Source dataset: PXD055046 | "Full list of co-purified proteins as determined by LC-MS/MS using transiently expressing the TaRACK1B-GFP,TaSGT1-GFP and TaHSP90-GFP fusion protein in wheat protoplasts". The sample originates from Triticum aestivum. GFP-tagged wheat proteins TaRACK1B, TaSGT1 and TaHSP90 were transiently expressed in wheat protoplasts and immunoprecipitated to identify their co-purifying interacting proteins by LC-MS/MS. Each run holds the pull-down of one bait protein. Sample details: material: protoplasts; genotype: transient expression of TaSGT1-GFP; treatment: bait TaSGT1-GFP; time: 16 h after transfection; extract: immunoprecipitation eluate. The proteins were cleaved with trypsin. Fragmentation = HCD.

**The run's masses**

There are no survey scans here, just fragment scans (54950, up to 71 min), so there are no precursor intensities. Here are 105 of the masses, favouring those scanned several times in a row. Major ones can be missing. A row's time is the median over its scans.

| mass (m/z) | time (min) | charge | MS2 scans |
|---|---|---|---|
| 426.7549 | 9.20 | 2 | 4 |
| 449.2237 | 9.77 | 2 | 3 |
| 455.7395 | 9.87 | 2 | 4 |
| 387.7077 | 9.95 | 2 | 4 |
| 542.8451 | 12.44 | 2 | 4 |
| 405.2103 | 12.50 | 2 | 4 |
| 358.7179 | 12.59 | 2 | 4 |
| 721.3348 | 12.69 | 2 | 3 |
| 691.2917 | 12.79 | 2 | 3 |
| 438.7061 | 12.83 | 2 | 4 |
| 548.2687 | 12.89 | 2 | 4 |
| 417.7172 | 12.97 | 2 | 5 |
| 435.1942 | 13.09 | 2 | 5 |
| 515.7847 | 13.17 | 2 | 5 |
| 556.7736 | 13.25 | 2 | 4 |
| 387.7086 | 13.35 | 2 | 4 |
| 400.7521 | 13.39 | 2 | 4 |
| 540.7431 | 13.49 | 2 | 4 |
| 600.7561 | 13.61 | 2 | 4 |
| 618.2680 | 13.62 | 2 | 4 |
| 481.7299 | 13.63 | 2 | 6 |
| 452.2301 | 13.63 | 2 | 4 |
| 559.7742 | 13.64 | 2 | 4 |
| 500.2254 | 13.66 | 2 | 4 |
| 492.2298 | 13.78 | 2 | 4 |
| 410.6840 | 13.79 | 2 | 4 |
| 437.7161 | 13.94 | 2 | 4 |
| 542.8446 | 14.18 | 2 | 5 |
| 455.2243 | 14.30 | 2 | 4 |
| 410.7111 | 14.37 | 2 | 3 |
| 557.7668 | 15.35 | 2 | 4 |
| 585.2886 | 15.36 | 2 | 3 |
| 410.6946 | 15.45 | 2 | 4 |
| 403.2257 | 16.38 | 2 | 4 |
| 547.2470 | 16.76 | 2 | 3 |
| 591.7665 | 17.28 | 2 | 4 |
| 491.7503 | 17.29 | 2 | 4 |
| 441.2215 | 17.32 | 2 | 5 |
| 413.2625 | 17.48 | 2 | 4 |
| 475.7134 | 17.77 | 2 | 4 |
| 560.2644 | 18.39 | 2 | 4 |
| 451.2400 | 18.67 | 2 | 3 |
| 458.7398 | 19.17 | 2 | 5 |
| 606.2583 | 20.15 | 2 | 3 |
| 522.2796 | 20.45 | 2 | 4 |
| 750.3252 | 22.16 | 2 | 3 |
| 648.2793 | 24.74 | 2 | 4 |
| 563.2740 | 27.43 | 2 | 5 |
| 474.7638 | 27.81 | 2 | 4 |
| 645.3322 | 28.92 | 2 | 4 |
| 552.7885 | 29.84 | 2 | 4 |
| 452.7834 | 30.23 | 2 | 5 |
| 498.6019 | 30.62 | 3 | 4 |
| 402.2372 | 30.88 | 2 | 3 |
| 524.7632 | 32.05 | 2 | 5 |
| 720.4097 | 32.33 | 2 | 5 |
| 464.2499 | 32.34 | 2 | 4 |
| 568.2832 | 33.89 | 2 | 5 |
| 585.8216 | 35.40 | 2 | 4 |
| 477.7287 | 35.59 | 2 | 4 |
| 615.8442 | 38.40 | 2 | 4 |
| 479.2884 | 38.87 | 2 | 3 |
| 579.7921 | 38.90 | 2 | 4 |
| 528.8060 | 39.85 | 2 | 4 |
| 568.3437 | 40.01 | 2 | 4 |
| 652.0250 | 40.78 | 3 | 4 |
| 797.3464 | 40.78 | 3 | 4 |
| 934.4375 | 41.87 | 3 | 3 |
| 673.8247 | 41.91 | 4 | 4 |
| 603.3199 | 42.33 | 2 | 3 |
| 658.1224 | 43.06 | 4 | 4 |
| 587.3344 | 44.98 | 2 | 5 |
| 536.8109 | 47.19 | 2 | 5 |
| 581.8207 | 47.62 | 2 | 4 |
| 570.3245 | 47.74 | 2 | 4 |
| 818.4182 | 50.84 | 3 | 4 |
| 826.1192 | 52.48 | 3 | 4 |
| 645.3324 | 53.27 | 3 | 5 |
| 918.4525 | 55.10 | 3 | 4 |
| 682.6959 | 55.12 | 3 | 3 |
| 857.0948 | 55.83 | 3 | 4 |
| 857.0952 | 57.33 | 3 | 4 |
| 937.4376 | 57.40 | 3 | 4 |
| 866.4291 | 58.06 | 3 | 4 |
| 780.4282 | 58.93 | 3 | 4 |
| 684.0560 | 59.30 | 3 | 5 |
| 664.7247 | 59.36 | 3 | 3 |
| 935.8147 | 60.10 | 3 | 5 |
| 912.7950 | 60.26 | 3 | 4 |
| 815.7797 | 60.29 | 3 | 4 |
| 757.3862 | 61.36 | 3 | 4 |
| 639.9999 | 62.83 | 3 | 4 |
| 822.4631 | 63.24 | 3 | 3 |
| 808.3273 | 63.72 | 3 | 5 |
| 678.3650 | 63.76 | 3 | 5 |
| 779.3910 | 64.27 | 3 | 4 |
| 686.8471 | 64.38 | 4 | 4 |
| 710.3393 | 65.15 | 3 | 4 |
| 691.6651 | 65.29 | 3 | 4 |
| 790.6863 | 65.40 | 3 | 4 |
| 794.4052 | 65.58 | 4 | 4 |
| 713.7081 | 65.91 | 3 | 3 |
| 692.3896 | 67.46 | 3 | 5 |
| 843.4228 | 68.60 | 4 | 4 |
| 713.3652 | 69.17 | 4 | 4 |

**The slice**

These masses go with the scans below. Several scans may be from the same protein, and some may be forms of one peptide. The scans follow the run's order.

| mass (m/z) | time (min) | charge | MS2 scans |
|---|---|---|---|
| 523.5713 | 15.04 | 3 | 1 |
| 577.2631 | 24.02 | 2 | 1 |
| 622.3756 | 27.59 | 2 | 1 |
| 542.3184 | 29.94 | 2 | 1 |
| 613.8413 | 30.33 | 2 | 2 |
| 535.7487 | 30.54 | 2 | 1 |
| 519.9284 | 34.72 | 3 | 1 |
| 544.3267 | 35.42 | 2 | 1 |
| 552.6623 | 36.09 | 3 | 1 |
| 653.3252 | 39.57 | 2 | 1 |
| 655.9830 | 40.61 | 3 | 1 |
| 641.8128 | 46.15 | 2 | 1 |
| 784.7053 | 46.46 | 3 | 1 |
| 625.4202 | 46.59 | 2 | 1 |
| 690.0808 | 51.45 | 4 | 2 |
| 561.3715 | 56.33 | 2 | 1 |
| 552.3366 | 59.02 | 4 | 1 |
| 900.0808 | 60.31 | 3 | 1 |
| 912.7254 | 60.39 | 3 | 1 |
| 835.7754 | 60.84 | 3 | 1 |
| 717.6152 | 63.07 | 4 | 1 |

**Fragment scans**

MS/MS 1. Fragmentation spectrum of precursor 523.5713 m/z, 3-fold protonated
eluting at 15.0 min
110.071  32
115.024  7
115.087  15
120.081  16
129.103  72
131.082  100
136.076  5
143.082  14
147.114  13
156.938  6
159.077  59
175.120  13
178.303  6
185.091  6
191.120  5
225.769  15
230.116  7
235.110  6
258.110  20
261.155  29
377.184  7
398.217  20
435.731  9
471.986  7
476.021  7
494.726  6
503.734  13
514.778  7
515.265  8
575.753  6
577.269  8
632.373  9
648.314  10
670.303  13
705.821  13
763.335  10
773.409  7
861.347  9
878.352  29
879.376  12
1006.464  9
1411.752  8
Top candidate: SAAADFKDDSYHNK [confident]
Peak identities:
| m/z | ion |
|---|---|
| 110.071 | H immonium |
| 115.087 | internal AA-CO |
| 120.081 | F immonium |
| 129.103 | y1-H2O |
| 131.082 | y2^2 |
| 136.076 | Y immonium |
| 143.082 | internal AA |
| 147.114 | y1 |
| 159.077 | b2 |
| 230.116 | b3 |
| 258.110 | internal AAD |
| 261.155 | y2 |
| 398.217 | y3 |
| 494.726 | y8-H2O^2 |
| 503.734 | y8^2 |
| 577.269 | y9^2 |
| 648.314 | y5 |
| 670.303 | y11^2 |
| 705.821 | y12^2 |
| 763.335 | y6 |
| 861.347 | y7-NH3 |
| 1006.464 | y8 |

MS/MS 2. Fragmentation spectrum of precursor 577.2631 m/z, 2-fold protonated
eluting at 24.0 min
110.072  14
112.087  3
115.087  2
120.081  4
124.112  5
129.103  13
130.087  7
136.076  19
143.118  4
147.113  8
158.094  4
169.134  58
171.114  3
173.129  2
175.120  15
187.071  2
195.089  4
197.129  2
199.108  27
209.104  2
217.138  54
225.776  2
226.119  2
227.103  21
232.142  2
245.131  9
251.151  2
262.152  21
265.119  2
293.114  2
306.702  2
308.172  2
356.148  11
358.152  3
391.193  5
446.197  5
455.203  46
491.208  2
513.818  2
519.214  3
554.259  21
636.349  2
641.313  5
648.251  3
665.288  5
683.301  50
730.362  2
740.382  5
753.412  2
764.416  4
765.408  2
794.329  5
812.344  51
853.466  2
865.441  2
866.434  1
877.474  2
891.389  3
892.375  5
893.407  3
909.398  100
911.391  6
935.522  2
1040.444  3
Top candidate: IMPEEYESR [confident]
Peak identities:
| m/z | ion |
|---|---|
| 112.087 | R-NH3 immonium |
| 136.076 | Y immonium |
| 158.094 | y1-NH3 |
| 175.120 | y1 |
| 199.108 | internal PE-CO |
| 217.138 | a2 |
| 227.103 | internal PE |
| 245.131 | b2 |
| 262.152 | y2 |
| 265.119 | internal EY-CO |
| 293.114 | internal EY |
| 356.148 | internal PEE |
| 391.193 | y3 |
| 446.197 | y7-H2O^2 |
| 455.203 | y7^2 |
| 519.214 | internal PEEY |
| 554.259 | y4 |
| 648.251 | internal PEEYE |
| 665.288 | y5-H2O |
| 683.301 | y5 |
| 794.329 | y6-H2O |
| 812.344 | y6 |
| 891.389 | y7-H2O |
| 892.375 | b7 |
| 909.398 | y7 |
| 1040.444 | y8 |
Looks chimeric with: LAVHSGAAGIIVSNHGAR, 3+, precursor 577.32. Ions: b7 636.349, y6 641.313, y7 740.382, y8 853.466

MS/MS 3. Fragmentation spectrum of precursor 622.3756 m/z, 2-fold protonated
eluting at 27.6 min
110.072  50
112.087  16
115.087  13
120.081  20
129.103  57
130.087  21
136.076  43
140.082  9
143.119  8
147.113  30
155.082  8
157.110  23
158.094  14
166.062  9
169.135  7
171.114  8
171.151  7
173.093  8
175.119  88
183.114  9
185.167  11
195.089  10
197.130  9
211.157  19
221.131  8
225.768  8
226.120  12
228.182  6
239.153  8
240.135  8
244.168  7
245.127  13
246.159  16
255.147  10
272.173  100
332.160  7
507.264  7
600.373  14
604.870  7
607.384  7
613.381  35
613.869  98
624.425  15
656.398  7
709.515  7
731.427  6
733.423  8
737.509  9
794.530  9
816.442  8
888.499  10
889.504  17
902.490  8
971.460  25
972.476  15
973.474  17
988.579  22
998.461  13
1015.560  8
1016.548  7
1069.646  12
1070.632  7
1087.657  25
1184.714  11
Top candidate: RVVGVLLGTSSR [confident]
Peak identities:
| m/z | ion |
|---|---|
| 112.087 | R-NH3 immonium |
| 157.110 | y1-H2O |
| 158.094 | y1-NH3 |
| 175.119 | y1 |
| 228.182 | a2 |
| 239.153 | b2-NH3 |
| 245.127 | y2-NH3 |
| 332.160 | y3-NH3 |
| 507.264 | y5 |
| 613.381 | parent-H2O^2 |
| 613.869 | parent-NH3^2 |
| 624.425 | b6 |
| 709.515 | a7 |
| 733.423 | y7 |
| 737.509 | b7 |
| 794.530 | b8 |
| 889.504 | y9 |
| 988.579 | y10 |
| 1069.646 | b11 |
| 1070.632 | y11-NH3 |
| 1087.657 | y11 |

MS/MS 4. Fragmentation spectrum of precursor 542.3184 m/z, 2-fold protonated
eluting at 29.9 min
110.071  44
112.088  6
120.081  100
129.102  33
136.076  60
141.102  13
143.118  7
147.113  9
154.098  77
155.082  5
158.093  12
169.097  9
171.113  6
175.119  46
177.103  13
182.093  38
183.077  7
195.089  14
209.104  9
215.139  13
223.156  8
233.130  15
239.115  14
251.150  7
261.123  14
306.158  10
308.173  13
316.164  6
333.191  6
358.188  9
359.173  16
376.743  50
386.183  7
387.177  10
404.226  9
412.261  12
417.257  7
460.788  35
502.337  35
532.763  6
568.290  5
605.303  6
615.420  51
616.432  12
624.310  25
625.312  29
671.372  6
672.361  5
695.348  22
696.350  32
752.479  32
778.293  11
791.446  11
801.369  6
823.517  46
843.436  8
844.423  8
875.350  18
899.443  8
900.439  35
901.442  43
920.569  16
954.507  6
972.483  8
Top candidate: YPAHITLLR [confident]
Peak identities:
| m/z | ion |
|---|---|
| 110.071 | H immonium |
| 112.088 | R-NH3 immonium |
| 136.076 | Y immonium |
| 158.093 | y1-NH3 |
| 175.119 | y1 |
| 233.130 | a2 |
| 261.123 | b2 |
| 306.158 | internal PAH |
| 376.743 | y6^2 |
| 412.261 | y7^2 |
| 460.788 | y8^2 |
| 502.337 | y4 |
| 615.420 | y5 |
| 752.479 | y6 |
| 823.517 | y7 |
| 920.569 | y8 |

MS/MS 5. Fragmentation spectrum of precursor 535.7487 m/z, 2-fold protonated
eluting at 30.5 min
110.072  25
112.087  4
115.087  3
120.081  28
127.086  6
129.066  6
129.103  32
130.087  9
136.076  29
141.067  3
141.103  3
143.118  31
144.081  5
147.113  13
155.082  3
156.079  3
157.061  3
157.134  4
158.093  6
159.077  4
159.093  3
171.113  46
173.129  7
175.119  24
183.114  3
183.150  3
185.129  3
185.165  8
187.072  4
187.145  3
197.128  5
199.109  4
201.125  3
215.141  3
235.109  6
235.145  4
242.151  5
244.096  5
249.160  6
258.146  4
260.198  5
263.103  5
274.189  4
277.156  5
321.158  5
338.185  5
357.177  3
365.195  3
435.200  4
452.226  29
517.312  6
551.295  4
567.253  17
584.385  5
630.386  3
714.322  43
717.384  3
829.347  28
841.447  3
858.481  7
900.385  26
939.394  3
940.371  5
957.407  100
Top candidate: IGADFDNYR [confident]
Peak identities:
| m/z | ion |
|---|---|
| 112.087 | R-NH3 immonium |
| 120.081 | F immonium |
| 129.066 | internal GA |
| 136.076 | Y immonium |
| 143.118 | a2 |
| 158.093 | y1-NH3 |
| 159.077 | internal AD-CO |
| 171.113 | b2 |
| 175.119 | y1 |
| 187.072 | internal AD |
| 235.109 | internal DF-CO |
| 242.151 | b3 |
| 263.103 | internal DF |
| 321.158 | y2-NH3 |
| 338.185 | y2 |
| 357.177 | b4 |
| 435.200 | y3-NH3 |
| 452.226 | y3 |
| 567.253 | y4 |
| 714.322 | y5 |
| 829.347 | y6 |
| 900.385 | y7 |
| 939.394 | y8-H2O |
| 957.407 | y8 |

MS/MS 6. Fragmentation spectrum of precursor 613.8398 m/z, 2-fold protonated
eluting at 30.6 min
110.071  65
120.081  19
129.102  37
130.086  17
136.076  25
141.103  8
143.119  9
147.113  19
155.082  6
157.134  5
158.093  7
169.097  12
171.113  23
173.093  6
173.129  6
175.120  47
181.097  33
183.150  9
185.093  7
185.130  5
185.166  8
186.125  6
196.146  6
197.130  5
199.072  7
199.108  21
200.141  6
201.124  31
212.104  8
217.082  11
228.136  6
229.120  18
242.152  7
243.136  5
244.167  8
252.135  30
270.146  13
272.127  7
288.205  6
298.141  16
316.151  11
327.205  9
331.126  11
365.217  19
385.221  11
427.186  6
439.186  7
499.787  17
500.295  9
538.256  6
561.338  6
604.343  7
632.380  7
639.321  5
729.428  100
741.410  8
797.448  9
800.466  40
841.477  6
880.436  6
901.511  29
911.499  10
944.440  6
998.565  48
Top candidate: VEPTAPASSVLR [confident]
Peak identities:
| m/z | ion |
|---|---|
| 158.093 | y1-NH3 |
| 175.120 | y1 |
| 201.124 | a2 |
| 229.120 | b2 |
| 252.135 | internal PTA-H2O |
| 270.146 | internal PTA |
| 288.205 | y2 |
| 365.217 | y7^2 |
| 499.787 | y10^2 |
| 561.338 | y5 |
| 632.380 | y6 |
| 729.428 | y7 |
| 800.466 | y8 |
| 901.511 | y9 |
| 998.565 | y10 |

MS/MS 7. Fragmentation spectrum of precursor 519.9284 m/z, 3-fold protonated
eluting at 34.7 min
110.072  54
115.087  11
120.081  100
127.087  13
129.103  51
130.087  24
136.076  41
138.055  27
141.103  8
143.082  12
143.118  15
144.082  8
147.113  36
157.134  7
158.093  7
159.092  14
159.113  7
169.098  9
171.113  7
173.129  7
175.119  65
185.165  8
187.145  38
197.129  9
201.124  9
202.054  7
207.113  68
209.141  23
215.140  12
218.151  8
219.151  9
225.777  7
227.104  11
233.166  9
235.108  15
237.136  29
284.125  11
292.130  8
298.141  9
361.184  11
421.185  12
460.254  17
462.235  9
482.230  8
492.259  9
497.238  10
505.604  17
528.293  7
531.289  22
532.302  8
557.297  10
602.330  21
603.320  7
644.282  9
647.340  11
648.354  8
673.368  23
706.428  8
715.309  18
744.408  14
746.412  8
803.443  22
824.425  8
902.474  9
Top candidate: AM[+15.9949]PEAAGAVAAAAVADR [confident]
Peak identities:
| m/z | ion |
|---|---|
| 158.093 | y1-NH3 |
| 175.119 | y1 |
| 361.184 | y3 |
| 460.254 | y4 |
| 531.289 | y5 |
| 557.297 | y13^2 |
| 602.330 | y6 |
| 644.282 | b7 |
| 673.368 | y7 |
| 715.309 | b8 |
| 744.408 | y8 |

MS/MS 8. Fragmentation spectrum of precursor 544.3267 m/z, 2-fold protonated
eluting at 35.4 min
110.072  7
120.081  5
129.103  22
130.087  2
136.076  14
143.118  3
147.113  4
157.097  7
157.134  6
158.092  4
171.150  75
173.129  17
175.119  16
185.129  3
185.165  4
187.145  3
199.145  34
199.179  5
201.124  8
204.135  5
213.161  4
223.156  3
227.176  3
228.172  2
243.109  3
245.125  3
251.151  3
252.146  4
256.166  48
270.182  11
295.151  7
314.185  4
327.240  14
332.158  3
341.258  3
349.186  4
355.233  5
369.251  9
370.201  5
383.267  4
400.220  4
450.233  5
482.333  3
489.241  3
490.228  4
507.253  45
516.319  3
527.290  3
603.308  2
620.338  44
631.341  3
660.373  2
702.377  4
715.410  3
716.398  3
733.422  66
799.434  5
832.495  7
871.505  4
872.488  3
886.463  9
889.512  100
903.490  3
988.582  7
Relative to scan 3, the neutral mass is about 156.10 Da lighter. The peaks in common include that scan's y1, y5, y7, y9 and y10.
Top candidate: VVGVLLGTSSR [confident]
Peak identities:
| m/z | ion |
|---|---|
| 129.103 | internal VG-CO |
| 157.097 | internal VG |
| 158.092 | y1-NH3 |
| 171.150 | a2 |
| 175.119 | y1 |
| 185.165 | internal VL-CO |
| 199.145 | b2 |
| 199.179 | internal LL-CO |
| 213.161 | internal VL |
| 227.176 | internal LL |
| 228.172 | a3 |
| 245.125 | y2-NH3 |
| 256.166 | b3 |
| 270.182 | internal GVL |
| 327.240 | a4 |
| 332.158 | y3-NH3 |
| 349.186 | y3 |
| 355.233 | b4 |
| 369.251 | internal VGVL |
| 383.267 | internal GVLL |
| 450.233 | y4 |
| 489.241 | y5-H2O |
| 490.228 | y5-NH3 |
| 507.253 | y5 |
| 603.308 | y6-NH3 |
| 620.338 | y6 |
| 715.410 | y7-H2O |
| 716.398 | y7-NH3 |
| 733.422 | y7 |
| 832.495 | y8 |
| 871.505 | y9-H2O |
| 872.488 | y9-NH3 |
| 889.512 | y9 |
| 988.582 | y10 |
Looks chimeric with: TVSPADDILR, 2+, precursor 543.79. Ions: b2 201.124, y4 516.319, y5 631.341, y6 702.377, y7 799.434, y8 886.463

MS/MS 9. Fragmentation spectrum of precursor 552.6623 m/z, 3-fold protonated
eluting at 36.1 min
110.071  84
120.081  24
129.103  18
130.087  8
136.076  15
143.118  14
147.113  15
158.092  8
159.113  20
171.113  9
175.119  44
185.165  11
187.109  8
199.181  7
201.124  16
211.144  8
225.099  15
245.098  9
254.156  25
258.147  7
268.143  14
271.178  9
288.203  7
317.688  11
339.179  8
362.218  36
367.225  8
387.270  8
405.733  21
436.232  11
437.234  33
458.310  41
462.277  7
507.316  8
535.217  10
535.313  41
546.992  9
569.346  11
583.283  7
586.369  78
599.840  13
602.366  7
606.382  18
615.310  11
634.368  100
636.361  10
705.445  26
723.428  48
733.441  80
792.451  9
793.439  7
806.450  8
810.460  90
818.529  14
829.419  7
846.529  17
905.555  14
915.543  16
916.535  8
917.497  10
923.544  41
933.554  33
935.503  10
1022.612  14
Top candidate: [-17.0265]-QRAPVVVISHQAVLR [confident]
Peak identities:
| m/z | ion |
|---|---|
| 110.071 | H immonium |
| 143.118 | internal AV-CO |
| 158.092 | y1-NH3 |
| 171.113 | internal AV |
| 175.119 | y1 |
| 201.124 | internal IS |
| 225.099 | internal SH |
| 268.143 | b2 |
| 271.178 | y2-NH3 |
| 288.203 | y2 |
| 317.688 | b6^2 |
| 339.179 | b3 |
| 362.218 | y6^2 |
| 367.225 | b7^2 |
| 387.270 | y3 |
| 405.733 | y7^2 |
| 436.232 | b4 |
| 458.310 | y4 |
| 462.277 | y8^2 |
| 546.992 | parent-NH3^3 |
| 569.346 | y5-NH3 |
| 586.369 | y5 |
| 599.840 | b11^2 |
| 602.366 | y11-NH3^2 |
| 634.368 | b6 |
| 705.445 | a7 |
| 723.428 | y6 |
| 733.441 | b7 |
| 792.451 | y7-H2O |
| 793.439 | y7-NH3 |
| 810.460 | y7 |
| 818.529 | a8 |
| 846.529 | b8 |
| 905.555 | a9 |
| 915.543 | b9-H2O |
| 916.535 | b9-NH3 |
| 923.544 | y8 |
| 933.554 | b9 |
| 1022.612 | y9 |

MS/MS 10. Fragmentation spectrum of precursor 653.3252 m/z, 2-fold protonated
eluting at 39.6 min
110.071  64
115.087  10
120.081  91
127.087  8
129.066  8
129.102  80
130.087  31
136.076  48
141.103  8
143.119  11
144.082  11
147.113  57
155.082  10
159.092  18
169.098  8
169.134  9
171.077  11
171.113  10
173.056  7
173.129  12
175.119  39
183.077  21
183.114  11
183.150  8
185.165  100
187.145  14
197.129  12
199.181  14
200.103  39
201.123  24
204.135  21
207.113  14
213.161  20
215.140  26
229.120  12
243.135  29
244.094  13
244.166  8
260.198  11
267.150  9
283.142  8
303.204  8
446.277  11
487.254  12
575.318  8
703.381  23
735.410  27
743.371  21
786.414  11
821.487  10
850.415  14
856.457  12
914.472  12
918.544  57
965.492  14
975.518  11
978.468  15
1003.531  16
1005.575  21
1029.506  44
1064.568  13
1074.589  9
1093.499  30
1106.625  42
Top candidate: VIDGAM[+15.9949]GAEWLK [confident]
Peak identities:
| m/z | ion |
|---|---|
| 129.102 | y1-H2O |
| 130.087 | y1-NH3 |
| 147.113 | y1 |
| 159.092 | W immonium |
| 185.165 | a2 |
| 213.161 | b2 |
| 244.094 | internal DGA |
| 260.198 | y2 |
| 446.277 | y3 |
| 575.318 | y4 |
| 703.381 | y6 |
| 786.414 | y7-CH4SO |
| 850.415 | y7 |
| 914.472 | y9-CH4SO |
| 978.468 | y9 |
| 1029.506 | y10-CH4SO |
| 1093.499 | y10 |

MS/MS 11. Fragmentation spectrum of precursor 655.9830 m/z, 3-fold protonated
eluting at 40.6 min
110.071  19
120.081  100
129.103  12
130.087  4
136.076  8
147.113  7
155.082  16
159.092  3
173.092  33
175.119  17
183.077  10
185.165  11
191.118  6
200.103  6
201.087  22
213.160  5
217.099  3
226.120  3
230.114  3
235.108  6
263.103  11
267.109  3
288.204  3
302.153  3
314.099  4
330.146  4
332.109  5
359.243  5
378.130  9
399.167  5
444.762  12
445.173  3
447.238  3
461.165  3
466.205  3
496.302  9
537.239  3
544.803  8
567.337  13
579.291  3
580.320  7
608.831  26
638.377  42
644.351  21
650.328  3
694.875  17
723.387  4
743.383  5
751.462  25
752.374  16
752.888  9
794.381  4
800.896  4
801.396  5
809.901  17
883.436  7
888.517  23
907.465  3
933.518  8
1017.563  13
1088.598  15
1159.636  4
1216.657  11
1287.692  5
Top candidate: EAFDDTAGAAEHIAAHALR [confident]
Peak identities:
| m/z | ion |
|---|---|
| 110.071 | H immonium |
| 120.081 | F immonium |
| 173.092 | a2 |
| 175.119 | y1 |
| 183.077 | b2-H2O |
| 200.103 | internal AGA |
| 201.087 | b2 |
| 230.114 | internal TAG |
| 235.108 | internal FD-CO |
| 263.103 | internal FD |
| 267.109 | internal EH |
| 288.204 | y2 |
| 314.099 | internal DDT-H2O |
| 330.146 | b3-H2O |
| 332.109 | internal DDT |
| 359.243 | y3 |
| 378.130 | internal FDD |
| 444.762 | y8^2 |
| 445.173 | b4-H2O |
| 496.302 | y4 |
| 544.803 | y10^2 |
| 567.337 | y5 |
| 580.320 | y11^2 |
| 608.831 | y12^2 |
| 638.377 | y6 |
| 644.351 | y13^2 |
| 694.875 | y14^2 |
| 743.383 | y15-H2O^2 |
| 751.462 | y7 |
| 800.896 | y16-H2O^2 |
| 801.396 | y16-NH3^2 |
| 809.901 | y16^2 |
| 883.436 | y17^2 |
| 888.517 | y8 |
| 1017.563 | y9 |
| 1088.598 | y10 |
| 1159.636 | y11 |
| 1216.657 | y12 |
| 1287.692 | y13 |

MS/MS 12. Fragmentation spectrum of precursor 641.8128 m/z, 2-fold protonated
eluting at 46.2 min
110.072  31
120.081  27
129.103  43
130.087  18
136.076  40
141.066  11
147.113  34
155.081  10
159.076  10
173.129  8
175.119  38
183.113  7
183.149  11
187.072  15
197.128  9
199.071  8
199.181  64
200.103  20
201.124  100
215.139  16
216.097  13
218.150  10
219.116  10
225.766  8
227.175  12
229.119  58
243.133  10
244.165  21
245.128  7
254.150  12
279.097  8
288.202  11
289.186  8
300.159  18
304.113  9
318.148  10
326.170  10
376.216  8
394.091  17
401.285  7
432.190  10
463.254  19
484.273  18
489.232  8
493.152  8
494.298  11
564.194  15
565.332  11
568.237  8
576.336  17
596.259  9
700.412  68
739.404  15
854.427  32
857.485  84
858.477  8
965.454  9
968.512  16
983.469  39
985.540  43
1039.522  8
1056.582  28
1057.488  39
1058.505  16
Top candidate: ADIEDYLSSAAK [confident]
Peak identities:
| m/z | ion |
|---|---|
| 129.103 | y1-H2O |
| 130.087 | y1-NH3 |
| 136.076 | Y immonium |
| 147.113 | y1 |
| 159.076 | a2 |
| 187.072 | b2 |
| 201.124 | y2-NH3 |
| 218.150 | y2 |
| 289.186 | y3 |
| 300.159 | b3 |
| 376.216 | y4 |
| 463.254 | y5 |
| 576.336 | y6 |
| 739.404 | y7 |
| 854.427 | y8 |
| 965.454 | y9-H2O |
| 983.469 | y9 |

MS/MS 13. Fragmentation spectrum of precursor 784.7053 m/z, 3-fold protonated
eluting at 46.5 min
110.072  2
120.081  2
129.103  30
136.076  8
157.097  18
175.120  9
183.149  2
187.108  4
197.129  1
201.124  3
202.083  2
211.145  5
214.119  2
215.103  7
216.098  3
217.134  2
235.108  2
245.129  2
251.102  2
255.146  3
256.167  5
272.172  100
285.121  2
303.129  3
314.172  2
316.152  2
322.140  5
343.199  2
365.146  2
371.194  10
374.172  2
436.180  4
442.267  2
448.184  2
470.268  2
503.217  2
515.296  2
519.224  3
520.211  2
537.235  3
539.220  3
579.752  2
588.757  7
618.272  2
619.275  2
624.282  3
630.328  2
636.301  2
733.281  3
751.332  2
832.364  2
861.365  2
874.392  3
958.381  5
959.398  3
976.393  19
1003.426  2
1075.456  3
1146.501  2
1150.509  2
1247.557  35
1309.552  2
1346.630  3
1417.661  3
Top candidate: GVVDVTNSYAVPFEEDDKDPR [confident]
Peak identities:
| m/z | ion |
|---|---|
| 120.081 | F immonium |
| 129.103 | a2 |
| 136.076 | Y immonium |
| 157.097 | b2 |
| 175.120 | y1 |
| 187.108 | internal VD-CO |
| 197.129 | internal VP |
| 201.124 | internal VT |
| 202.083 | internal NS |
| 215.103 | internal VD |
| 216.098 | internal TN |
| 217.134 | internal PF-CO |
| 235.108 | internal YA |
| 245.129 | internal PF |
| 251.102 | internal SY |
| 255.146 | y2-NH3 |
| 256.167 | b3 |
| 272.172 | y2 |
| 285.121 | internal TNS-H2O |
| 303.129 | internal TNS |
| 314.172 | internal VVD |
| 316.152 | internal DVT |
| 322.140 | internal SYA |
| 343.199 | a4 |
| 365.146 | internal NSY |
| 371.194 | b4 |
| 374.172 | internal PFE |
| 503.217 | internal PFEE |
| 515.296 | y4 |
| 624.282 | y10^2 |
| 630.328 | y5 |
| 874.392 | y7 |
| 1150.509 | y9 |
| 1247.557 | y10 |
| 1346.630 | y11 |
| 1417.661 | y12 |

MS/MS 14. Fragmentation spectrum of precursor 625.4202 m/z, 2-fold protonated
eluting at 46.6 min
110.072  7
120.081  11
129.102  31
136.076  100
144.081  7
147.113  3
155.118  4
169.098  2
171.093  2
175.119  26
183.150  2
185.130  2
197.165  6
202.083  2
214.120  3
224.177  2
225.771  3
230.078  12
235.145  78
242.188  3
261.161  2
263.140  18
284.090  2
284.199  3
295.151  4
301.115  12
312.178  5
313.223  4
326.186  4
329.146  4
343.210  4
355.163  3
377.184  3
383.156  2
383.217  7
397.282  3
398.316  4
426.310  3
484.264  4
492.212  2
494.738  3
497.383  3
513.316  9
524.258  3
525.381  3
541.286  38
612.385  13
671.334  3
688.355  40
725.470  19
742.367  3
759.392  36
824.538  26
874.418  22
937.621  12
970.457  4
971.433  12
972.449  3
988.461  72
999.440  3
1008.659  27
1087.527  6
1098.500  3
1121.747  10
Top candidate: KLAIVLVGLPAR [confident]
Peak identities:
| m/z | ion |
|---|---|
| 175.119 | y1 |
| 224.177 | b2-H2O |
| 242.188 | b2 |
| 284.199 | internal AIV |
| 313.223 | b3 |
| 326.186 | y3-NH3 |
| 343.210 | y3 |
| 397.282 | internal LAIV |
| 398.316 | a4 |
| 426.310 | b4 |
| 497.383 | a5 |
| 513.316 | y5 |
| 525.381 | b5 |
| 612.385 | y6 |
| 725.470 | y7 |
| 824.538 | y8 |
| 937.621 | y9 |
| 1008.659 | y10 |
| 1121.747 | y11 |

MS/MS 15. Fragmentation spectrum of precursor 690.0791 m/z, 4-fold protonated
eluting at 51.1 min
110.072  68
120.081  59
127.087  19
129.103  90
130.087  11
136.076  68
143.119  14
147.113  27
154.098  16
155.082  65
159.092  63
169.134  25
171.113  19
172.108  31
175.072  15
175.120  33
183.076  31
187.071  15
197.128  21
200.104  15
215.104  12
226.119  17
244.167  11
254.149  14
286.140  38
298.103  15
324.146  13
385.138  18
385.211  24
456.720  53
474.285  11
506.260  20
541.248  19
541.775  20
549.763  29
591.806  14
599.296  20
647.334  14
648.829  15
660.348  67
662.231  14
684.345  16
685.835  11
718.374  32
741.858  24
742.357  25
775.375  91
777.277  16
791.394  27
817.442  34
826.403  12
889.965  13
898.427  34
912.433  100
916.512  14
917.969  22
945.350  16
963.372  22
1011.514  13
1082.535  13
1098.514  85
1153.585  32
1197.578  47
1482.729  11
Top candidate: MPGLNAAREAFDDTAGAAEHVAAN[+0.9840]SLR picked at isotope +1 [unlikely]; alternatively MPGLNAAREAFDDTAGAAEHVAANSLR picked at isotope +2 [unlikely]; alternatively STSSGSTTTPLRGRADYGGADQLENSK picked at isotope +1 [unlikely]
Peak identities for the first candidate:
| m/z | ion |
|---|---|
| 110.072 | H immonium |
| 120.081 | F immonium |
| 175.120 | y1 |
| 506.260 | b10^2 |
| 742.357 | y15^2 |
| 1011.514 | b10 |
| 1098.514 | b22^2 |

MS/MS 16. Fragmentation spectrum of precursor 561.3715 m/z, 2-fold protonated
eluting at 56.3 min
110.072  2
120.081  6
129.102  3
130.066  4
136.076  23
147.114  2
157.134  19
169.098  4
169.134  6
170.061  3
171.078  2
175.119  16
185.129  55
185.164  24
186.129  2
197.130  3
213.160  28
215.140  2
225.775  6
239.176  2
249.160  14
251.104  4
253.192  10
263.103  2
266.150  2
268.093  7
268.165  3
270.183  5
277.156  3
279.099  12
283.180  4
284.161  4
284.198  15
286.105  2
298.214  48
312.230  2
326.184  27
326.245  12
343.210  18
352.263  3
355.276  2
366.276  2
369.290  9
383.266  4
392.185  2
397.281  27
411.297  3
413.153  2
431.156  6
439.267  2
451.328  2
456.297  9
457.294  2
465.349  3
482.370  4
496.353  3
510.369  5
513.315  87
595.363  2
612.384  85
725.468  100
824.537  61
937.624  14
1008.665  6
Compared with scan 14, this peptide measures about 128.10 Da lighter. The peaks in common include that scan's y1, y3, y5, y6, y7, y8, y9 and y10. Moved by the same mass: scan 14's b3 to 185.129 (b2 here), b4 to 298.214 (b3 here), b5 to 397.281 (b4 here).
Top candidate: LAIVLVGLPAR [confident]
Peak identities:
| m/z | ion |
|---|---|
| 157.134 | a2 |
| 169.098 | internal PA |
| 175.119 | y1 |
| 185.129 | b2 |
| 185.164 | internal IV-CO |
| 213.160 | internal IV |
| 268.165 | internal GLP |
| 270.183 | internal LVG |
| 284.198 | internal AIV |
| 298.214 | b3 |
| 312.230 | internal VLV |
| 326.184 | y3-NH3 |
| 326.245 | internal IVL |
| 343.210 | y3 |
| 369.290 | a4 |
| 383.266 | internal LVGL |
| 397.281 | b4 |
| 439.267 | y4-NH3 |
| 456.297 | y4 |
| 482.370 | a5 |
| 510.369 | b5 |
| 513.315 | y5 |
| 595.363 | y6-NH3 |
| 612.384 | y6 |
| 725.468 | y7 |
| 824.537 | y8 |
| 937.624 | y9 |
| 1008.665 | y10 |

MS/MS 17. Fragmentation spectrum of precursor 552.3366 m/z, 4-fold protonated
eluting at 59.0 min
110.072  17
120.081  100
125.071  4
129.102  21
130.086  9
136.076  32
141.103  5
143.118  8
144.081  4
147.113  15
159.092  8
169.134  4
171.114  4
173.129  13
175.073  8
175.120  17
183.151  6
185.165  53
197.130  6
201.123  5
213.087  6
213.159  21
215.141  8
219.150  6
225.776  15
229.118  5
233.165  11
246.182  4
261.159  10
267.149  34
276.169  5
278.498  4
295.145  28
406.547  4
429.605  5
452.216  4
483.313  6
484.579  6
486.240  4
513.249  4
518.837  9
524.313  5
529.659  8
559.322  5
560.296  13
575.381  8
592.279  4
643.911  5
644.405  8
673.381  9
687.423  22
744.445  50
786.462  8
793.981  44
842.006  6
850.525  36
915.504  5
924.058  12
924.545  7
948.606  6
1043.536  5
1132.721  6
Top candidate: IVFFLVNSHLAPRPILLTR [confident]
Peak identities:
| m/z | ion |
|---|---|
| 110.072 | H immonium |
| 120.081 | F immonium |
| 175.120 | y1 |
| 185.165 | a2 |
| 197.130 | internal LT-H2O |
| 213.159 | b2 |
| 215.141 | internal LT |
| 233.165 | internal FL-CO |
| 261.159 | internal FL |
| 267.149 | internal FF-CO |
| 276.169 | y2 |
| 295.145 | internal FF |
| 429.605 | y11^3 |
| 483.313 | y8^2 |
| 518.837 | y9^2 |
| 529.659 | y14^3 |
| 575.381 | y10^2 |
| 643.911 | y11^2 |
| 644.405 | b17^3 |
| 687.423 | y12^2 |
| 744.445 | y13^2 |
| 793.981 | y14^2 |
| 842.006 | y15-NH3^2 |
| 850.525 | y15^2 |
| 924.058 | y16^2 |
| 948.606 | y8-NH3 |
| 1132.721 | y10-NH3 |

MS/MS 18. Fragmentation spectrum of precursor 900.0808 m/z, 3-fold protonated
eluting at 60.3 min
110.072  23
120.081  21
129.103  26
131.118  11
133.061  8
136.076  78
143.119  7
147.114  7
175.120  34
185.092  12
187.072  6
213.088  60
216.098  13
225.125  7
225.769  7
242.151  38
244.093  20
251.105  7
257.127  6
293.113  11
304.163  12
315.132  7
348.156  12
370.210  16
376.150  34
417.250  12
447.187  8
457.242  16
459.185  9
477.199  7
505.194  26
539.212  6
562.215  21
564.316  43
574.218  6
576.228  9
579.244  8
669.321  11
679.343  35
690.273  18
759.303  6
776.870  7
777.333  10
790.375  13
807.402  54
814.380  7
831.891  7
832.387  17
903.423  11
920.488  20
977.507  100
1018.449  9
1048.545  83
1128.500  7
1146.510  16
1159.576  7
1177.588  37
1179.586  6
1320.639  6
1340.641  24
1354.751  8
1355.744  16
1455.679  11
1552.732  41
Top candidate: IQQSPDYADQPDYEAGLQDFLER [confident]
Peak identities:
| m/z | ion |
|---|---|
| 120.081 | F immonium |
| 136.076 | Y immonium |
| 175.120 | y1 |
| 185.092 | internal SP |
| 187.072 | internal AD |
| 213.088 | internal PD |
| 216.098 | internal QS |
| 225.125 | b2-NH3 |
| 242.151 | b2 |
| 244.093 | internal DQ |
| 257.127 | internal QQ |
| 293.113 | internal YE |
| 304.163 | y2 |
| 315.132 | internal ADQ |
| 370.210 | b3 |
| 376.150 | internal PDY |
| 417.250 | y3 |
| 447.187 | internal PDYA |
| 457.242 | b4 |
| 505.194 | internal PDYE |
| 562.215 | internal PDYAD |
| 564.316 | y4 |
| 576.228 | internal PDYEA |
| 669.321 | b6 |
| 679.343 | y5 |
| 690.273 | internal PDYADQ |
| 776.870 | y13^2 |
| 790.375 | y6-NH3 |
| 807.402 | y6 |
| 814.380 | b7-H2O |
| 831.891 | y14-H2O^2 |
| 832.387 | b7 |
| 903.423 | b8 |
| 920.488 | y7 |
| 977.507 | y8 |
| 1018.449 | b9 |
| 1048.545 | y9 |
| 1128.500 | b10-H2O |
| 1146.510 | b10 |
| 1159.576 | y10-H2O |
| 1177.588 | y10 |
| 1340.641 | y11 |
| 1455.679 | y12 |
| 1552.732 | y13 |

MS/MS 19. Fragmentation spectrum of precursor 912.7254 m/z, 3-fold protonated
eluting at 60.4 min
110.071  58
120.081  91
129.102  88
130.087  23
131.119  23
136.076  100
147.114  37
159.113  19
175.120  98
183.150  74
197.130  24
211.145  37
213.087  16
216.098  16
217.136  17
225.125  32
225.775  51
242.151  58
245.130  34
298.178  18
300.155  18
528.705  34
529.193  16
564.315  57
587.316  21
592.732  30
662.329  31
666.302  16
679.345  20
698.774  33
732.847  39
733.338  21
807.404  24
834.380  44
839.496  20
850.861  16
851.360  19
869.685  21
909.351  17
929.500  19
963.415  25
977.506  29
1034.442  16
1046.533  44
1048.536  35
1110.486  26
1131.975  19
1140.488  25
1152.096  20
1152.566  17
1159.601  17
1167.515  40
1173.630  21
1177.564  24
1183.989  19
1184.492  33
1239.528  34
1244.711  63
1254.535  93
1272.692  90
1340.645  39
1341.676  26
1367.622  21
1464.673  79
Relative to scan 18, this peptide measures about 37.93 Da heavier. Recurring here: scan 18's y1, y4, y5, y6, y8, y9, y10 and y11.
Top candidate: IQQSPDYADQPDYEAGLQDFLER with a calcium ion in place of two protons (+37.947 Da) (unlocalised) [probable]
Peak identities:
| m/z | ion |
|---|---|
| 120.081 | F immonium |
| 136.076 | Y immonium |
| 175.120 | y1 |
| 225.125 | b2-NH3 |
| 242.151 | b2 |
| 564.315 | y4 |
| 679.345 | y5 |
| 807.404 | y6 |
| 977.506 | y8 |
| 1034.442 | y17^2 |
| 1048.536 | y9 |
| 1131.975 | y19-NH3^2 |
| 1140.488 | y19^2 |
| 1177.564 | y10 |
| 1183.989 | y20^2 |
| 1184.492 | y20^2 iso1 |
| 1239.528 | y21-NH3^2 |
| 1340.645 | y11 |

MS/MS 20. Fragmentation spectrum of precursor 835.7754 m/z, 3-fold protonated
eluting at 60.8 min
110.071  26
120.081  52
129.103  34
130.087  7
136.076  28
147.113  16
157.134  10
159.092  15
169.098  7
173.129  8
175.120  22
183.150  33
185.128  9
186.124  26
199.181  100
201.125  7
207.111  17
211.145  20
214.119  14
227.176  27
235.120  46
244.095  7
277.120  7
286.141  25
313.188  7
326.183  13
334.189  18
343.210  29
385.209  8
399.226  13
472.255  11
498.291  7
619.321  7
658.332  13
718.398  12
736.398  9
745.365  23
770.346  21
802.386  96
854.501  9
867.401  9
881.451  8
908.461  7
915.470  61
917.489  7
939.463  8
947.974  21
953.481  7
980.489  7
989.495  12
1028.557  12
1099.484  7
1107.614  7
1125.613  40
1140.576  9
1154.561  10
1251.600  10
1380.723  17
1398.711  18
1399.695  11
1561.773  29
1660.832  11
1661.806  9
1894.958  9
Top candidate: IIGDLVPHVYGSEPIIGSWEPAR [confident]
Peak identities:
| m/z | ion |
|---|---|
| 110.071 | H immonium |
| 136.076 | Y immonium |
| 159.092 | W immonium |
| 169.098 | internal PA |
| 175.120 | y1 |
| 183.150 | internal PI-CO |
| 199.181 | a2 |
| 211.145 | internal PI |
| 227.176 | b2 |
| 235.120 | internal PH |
| 286.141 | internal IGD |
| 326.183 | y3-NH3 |
| 334.189 | internal VPH |
| 343.210 | y3 |
| 385.209 | internal GDLV |
| 399.226 | b4 |
| 472.255 | y4 |
| 619.321 | y11-NH3^2 |
| 658.332 | y5 |
| 745.365 | y6 |
| 802.386 | y7 |
| 915.470 | y8 |
| 939.463 | y17-NH3^2 |
| 947.974 | y17^2 |
| 1028.557 | y9 |
| 1107.614 | b10 |
| 1125.613 | y10 |
| 1380.723 | b13 |
| 1398.711 | y13 |
| 1561.773 | y14 |
| 1660.832 | y15 |
| 1894.958 | y17 |

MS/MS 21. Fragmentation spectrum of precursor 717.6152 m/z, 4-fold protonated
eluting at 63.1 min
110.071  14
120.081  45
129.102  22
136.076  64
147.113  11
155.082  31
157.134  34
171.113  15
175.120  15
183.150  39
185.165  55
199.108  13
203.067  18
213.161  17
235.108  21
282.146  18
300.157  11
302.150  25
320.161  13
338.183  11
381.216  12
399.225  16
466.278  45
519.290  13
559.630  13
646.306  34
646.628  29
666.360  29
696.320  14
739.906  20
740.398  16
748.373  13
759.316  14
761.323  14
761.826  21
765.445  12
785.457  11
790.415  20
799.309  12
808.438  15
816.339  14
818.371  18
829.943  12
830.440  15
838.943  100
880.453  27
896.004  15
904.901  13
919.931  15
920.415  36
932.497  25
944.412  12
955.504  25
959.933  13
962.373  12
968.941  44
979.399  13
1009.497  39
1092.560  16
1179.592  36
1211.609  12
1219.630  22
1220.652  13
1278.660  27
Top candidate: SDEAENIGYVIPTTVVSHFLNDYRK [probable]
Peak identities:
| m/z | ion |
|---|---|
| 110.071 | H immonium |
| 120.081 | F immonium |
| 129.102 | y1-H2O |
| 136.076 | Y immonium |
| 147.113 | y1 |
| 203.067 | b2 |
| 282.146 | internal PTT-H2O |
| 300.157 | internal PTT |
| 320.161 | internal GYV |
| 399.225 | internal PTTV |
| 466.278 | y3 |
| 559.630 | y14^3 |
| 759.316 | b7 |
| 790.415 | y13^2 |
| 799.309 | b8-NH3 |
| 808.438 | y6 |
| 816.339 | b8 |
| 829.943 | y14-H2O^2 |
| 830.440 | y14-H2O^2 iso1 |
| 838.943 | y14^2 |
| 955.504 | y7 |
| 962.373 | b9-NH3 |
| 979.399 | b9 |
| 1092.560 | y8 |
| 1179.592 | y9 |
| 1278.660 | y10 |

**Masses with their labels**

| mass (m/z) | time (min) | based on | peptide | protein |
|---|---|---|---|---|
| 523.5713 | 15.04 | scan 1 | SAAADFKDDSYHNK | CBM20 domain-containing protein (A0A9R1IV60) |
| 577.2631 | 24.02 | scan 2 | IMPEEYESR | CBM20 domain-containing protein (A0A9R1IV60) |
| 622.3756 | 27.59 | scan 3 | RVVGVLLGTSSR | MPN domain-containing protein (W5AVS5) |
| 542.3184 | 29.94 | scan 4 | YPAHITLLR | Serine/threonine-protein phosphatase (A0A3B6EHP8) |
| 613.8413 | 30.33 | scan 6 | VEPTAPASSVLR | PDZ domain-containing protein (A0A3B5YTH7) |
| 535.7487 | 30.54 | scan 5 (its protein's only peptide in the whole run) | IGADFDNYR | GrpE protein homolog (A0A9R1IIQ7) (rests on one peptide) |
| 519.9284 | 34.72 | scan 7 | AM[+15.9949]PEAAGAVAAAAVADR | CBM20 domain-containing protein (A0A9R1IV60) |
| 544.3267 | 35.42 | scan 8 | VVGVLLGTSSR | MPN domain-containing protein (W5AVS5) |
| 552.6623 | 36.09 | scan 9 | [-17.0265]-QRAPVVVISHQAVLR | CBM20 domain-containing protein (A0A9R1IV60) |
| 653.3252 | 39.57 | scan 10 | VIDGAM[+15.9949]GAEWLK | Acetyltransferase component of pyruvate dehydrogenase complex (A0A3B6THV1) |
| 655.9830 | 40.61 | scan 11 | EAFDDTAGAAEHIAAHALR | a variant or close relative of Arogenate dehydratase (A0A3B6AYG9) |
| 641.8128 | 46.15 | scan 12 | ADIEDYLSSAAK | Acetyltransferase component of pyruvate dehydrogenase complex (A0A3B6THV1) |
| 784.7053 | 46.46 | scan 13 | GVVDVTNSYAVPFEEDDKDPR | MPN domain-containing protein (W5AVS5) |
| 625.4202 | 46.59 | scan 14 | KLAIVLVGLPAR | CBM20 domain-containing protein (A0A9R1IV60) |
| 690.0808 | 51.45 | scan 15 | MPGLNAAREAFDDTAGAAEHVAAN[+0.9840]SLR picked at isotope +1 (only a guess) | Arogenate dehydratase (A0A3B6AYG9), if the peptide is right |
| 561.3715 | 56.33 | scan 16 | LAIVLVGLPAR | CBM20 domain-containing protein (A0A9R1IV60) |
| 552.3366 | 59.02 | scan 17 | IVFFLVNSHLAPRPILLTR | CBM20 domain-containing protein (A0A9R1IV60) |
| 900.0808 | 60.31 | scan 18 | IQQSPDYADQPDYEAGLQDFLER | CBM20 domain-containing protein (A0A9R1IV60) |
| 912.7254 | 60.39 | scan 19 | IQQSPDYADQPDYEAGLQDFLER plus a calcium ion in place of two protons (+37.947 Da), site not determined | CBM20 domain-containing protein (A0A9R1IV60) |
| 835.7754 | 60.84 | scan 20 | IIGDLVPHVYGSEPIIGSWEPAR | CBM20 domain-containing protein (A0A9R1IV60) |
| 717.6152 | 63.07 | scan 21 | SDEAENIGYVIPTTVVSHFLNDYRK | PDZ domain-containing protein (A0A3B5YTH7) |

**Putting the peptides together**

- Scans 1, 2, 7, 9, 14, 16, 17, 18, 19 and 20: 9 peptides of CBM20 domain-containing protein (CFC21_010806, A0A9R1IV60). These scans cover residues 60-82, 263-276, 348-364, 373-384, 505-527, 570-588, 678-686 and 718-732 of its 775 residues.
- Scans 3, 8 and 13: 3 peptides of MPN domain-containing protein (LOC123190651, W5AVS5). These scans cover residues 41-73 of its 310 residues.
- Scans 6 and 21: 2 peptides of PDZ domain-containing protein (LOC123111884, A0A3B5YTH7). These scans cover residues 284-308 and 347-358 of its 602 residues.
- Scans 10 and 12: 2 peptides of Acetyltransferase component of pyruvate dehydrogenase complex (LOC123164772, A0A3B6THV1). These scans cover residues 286-297 and 516-527 of its 541 residues.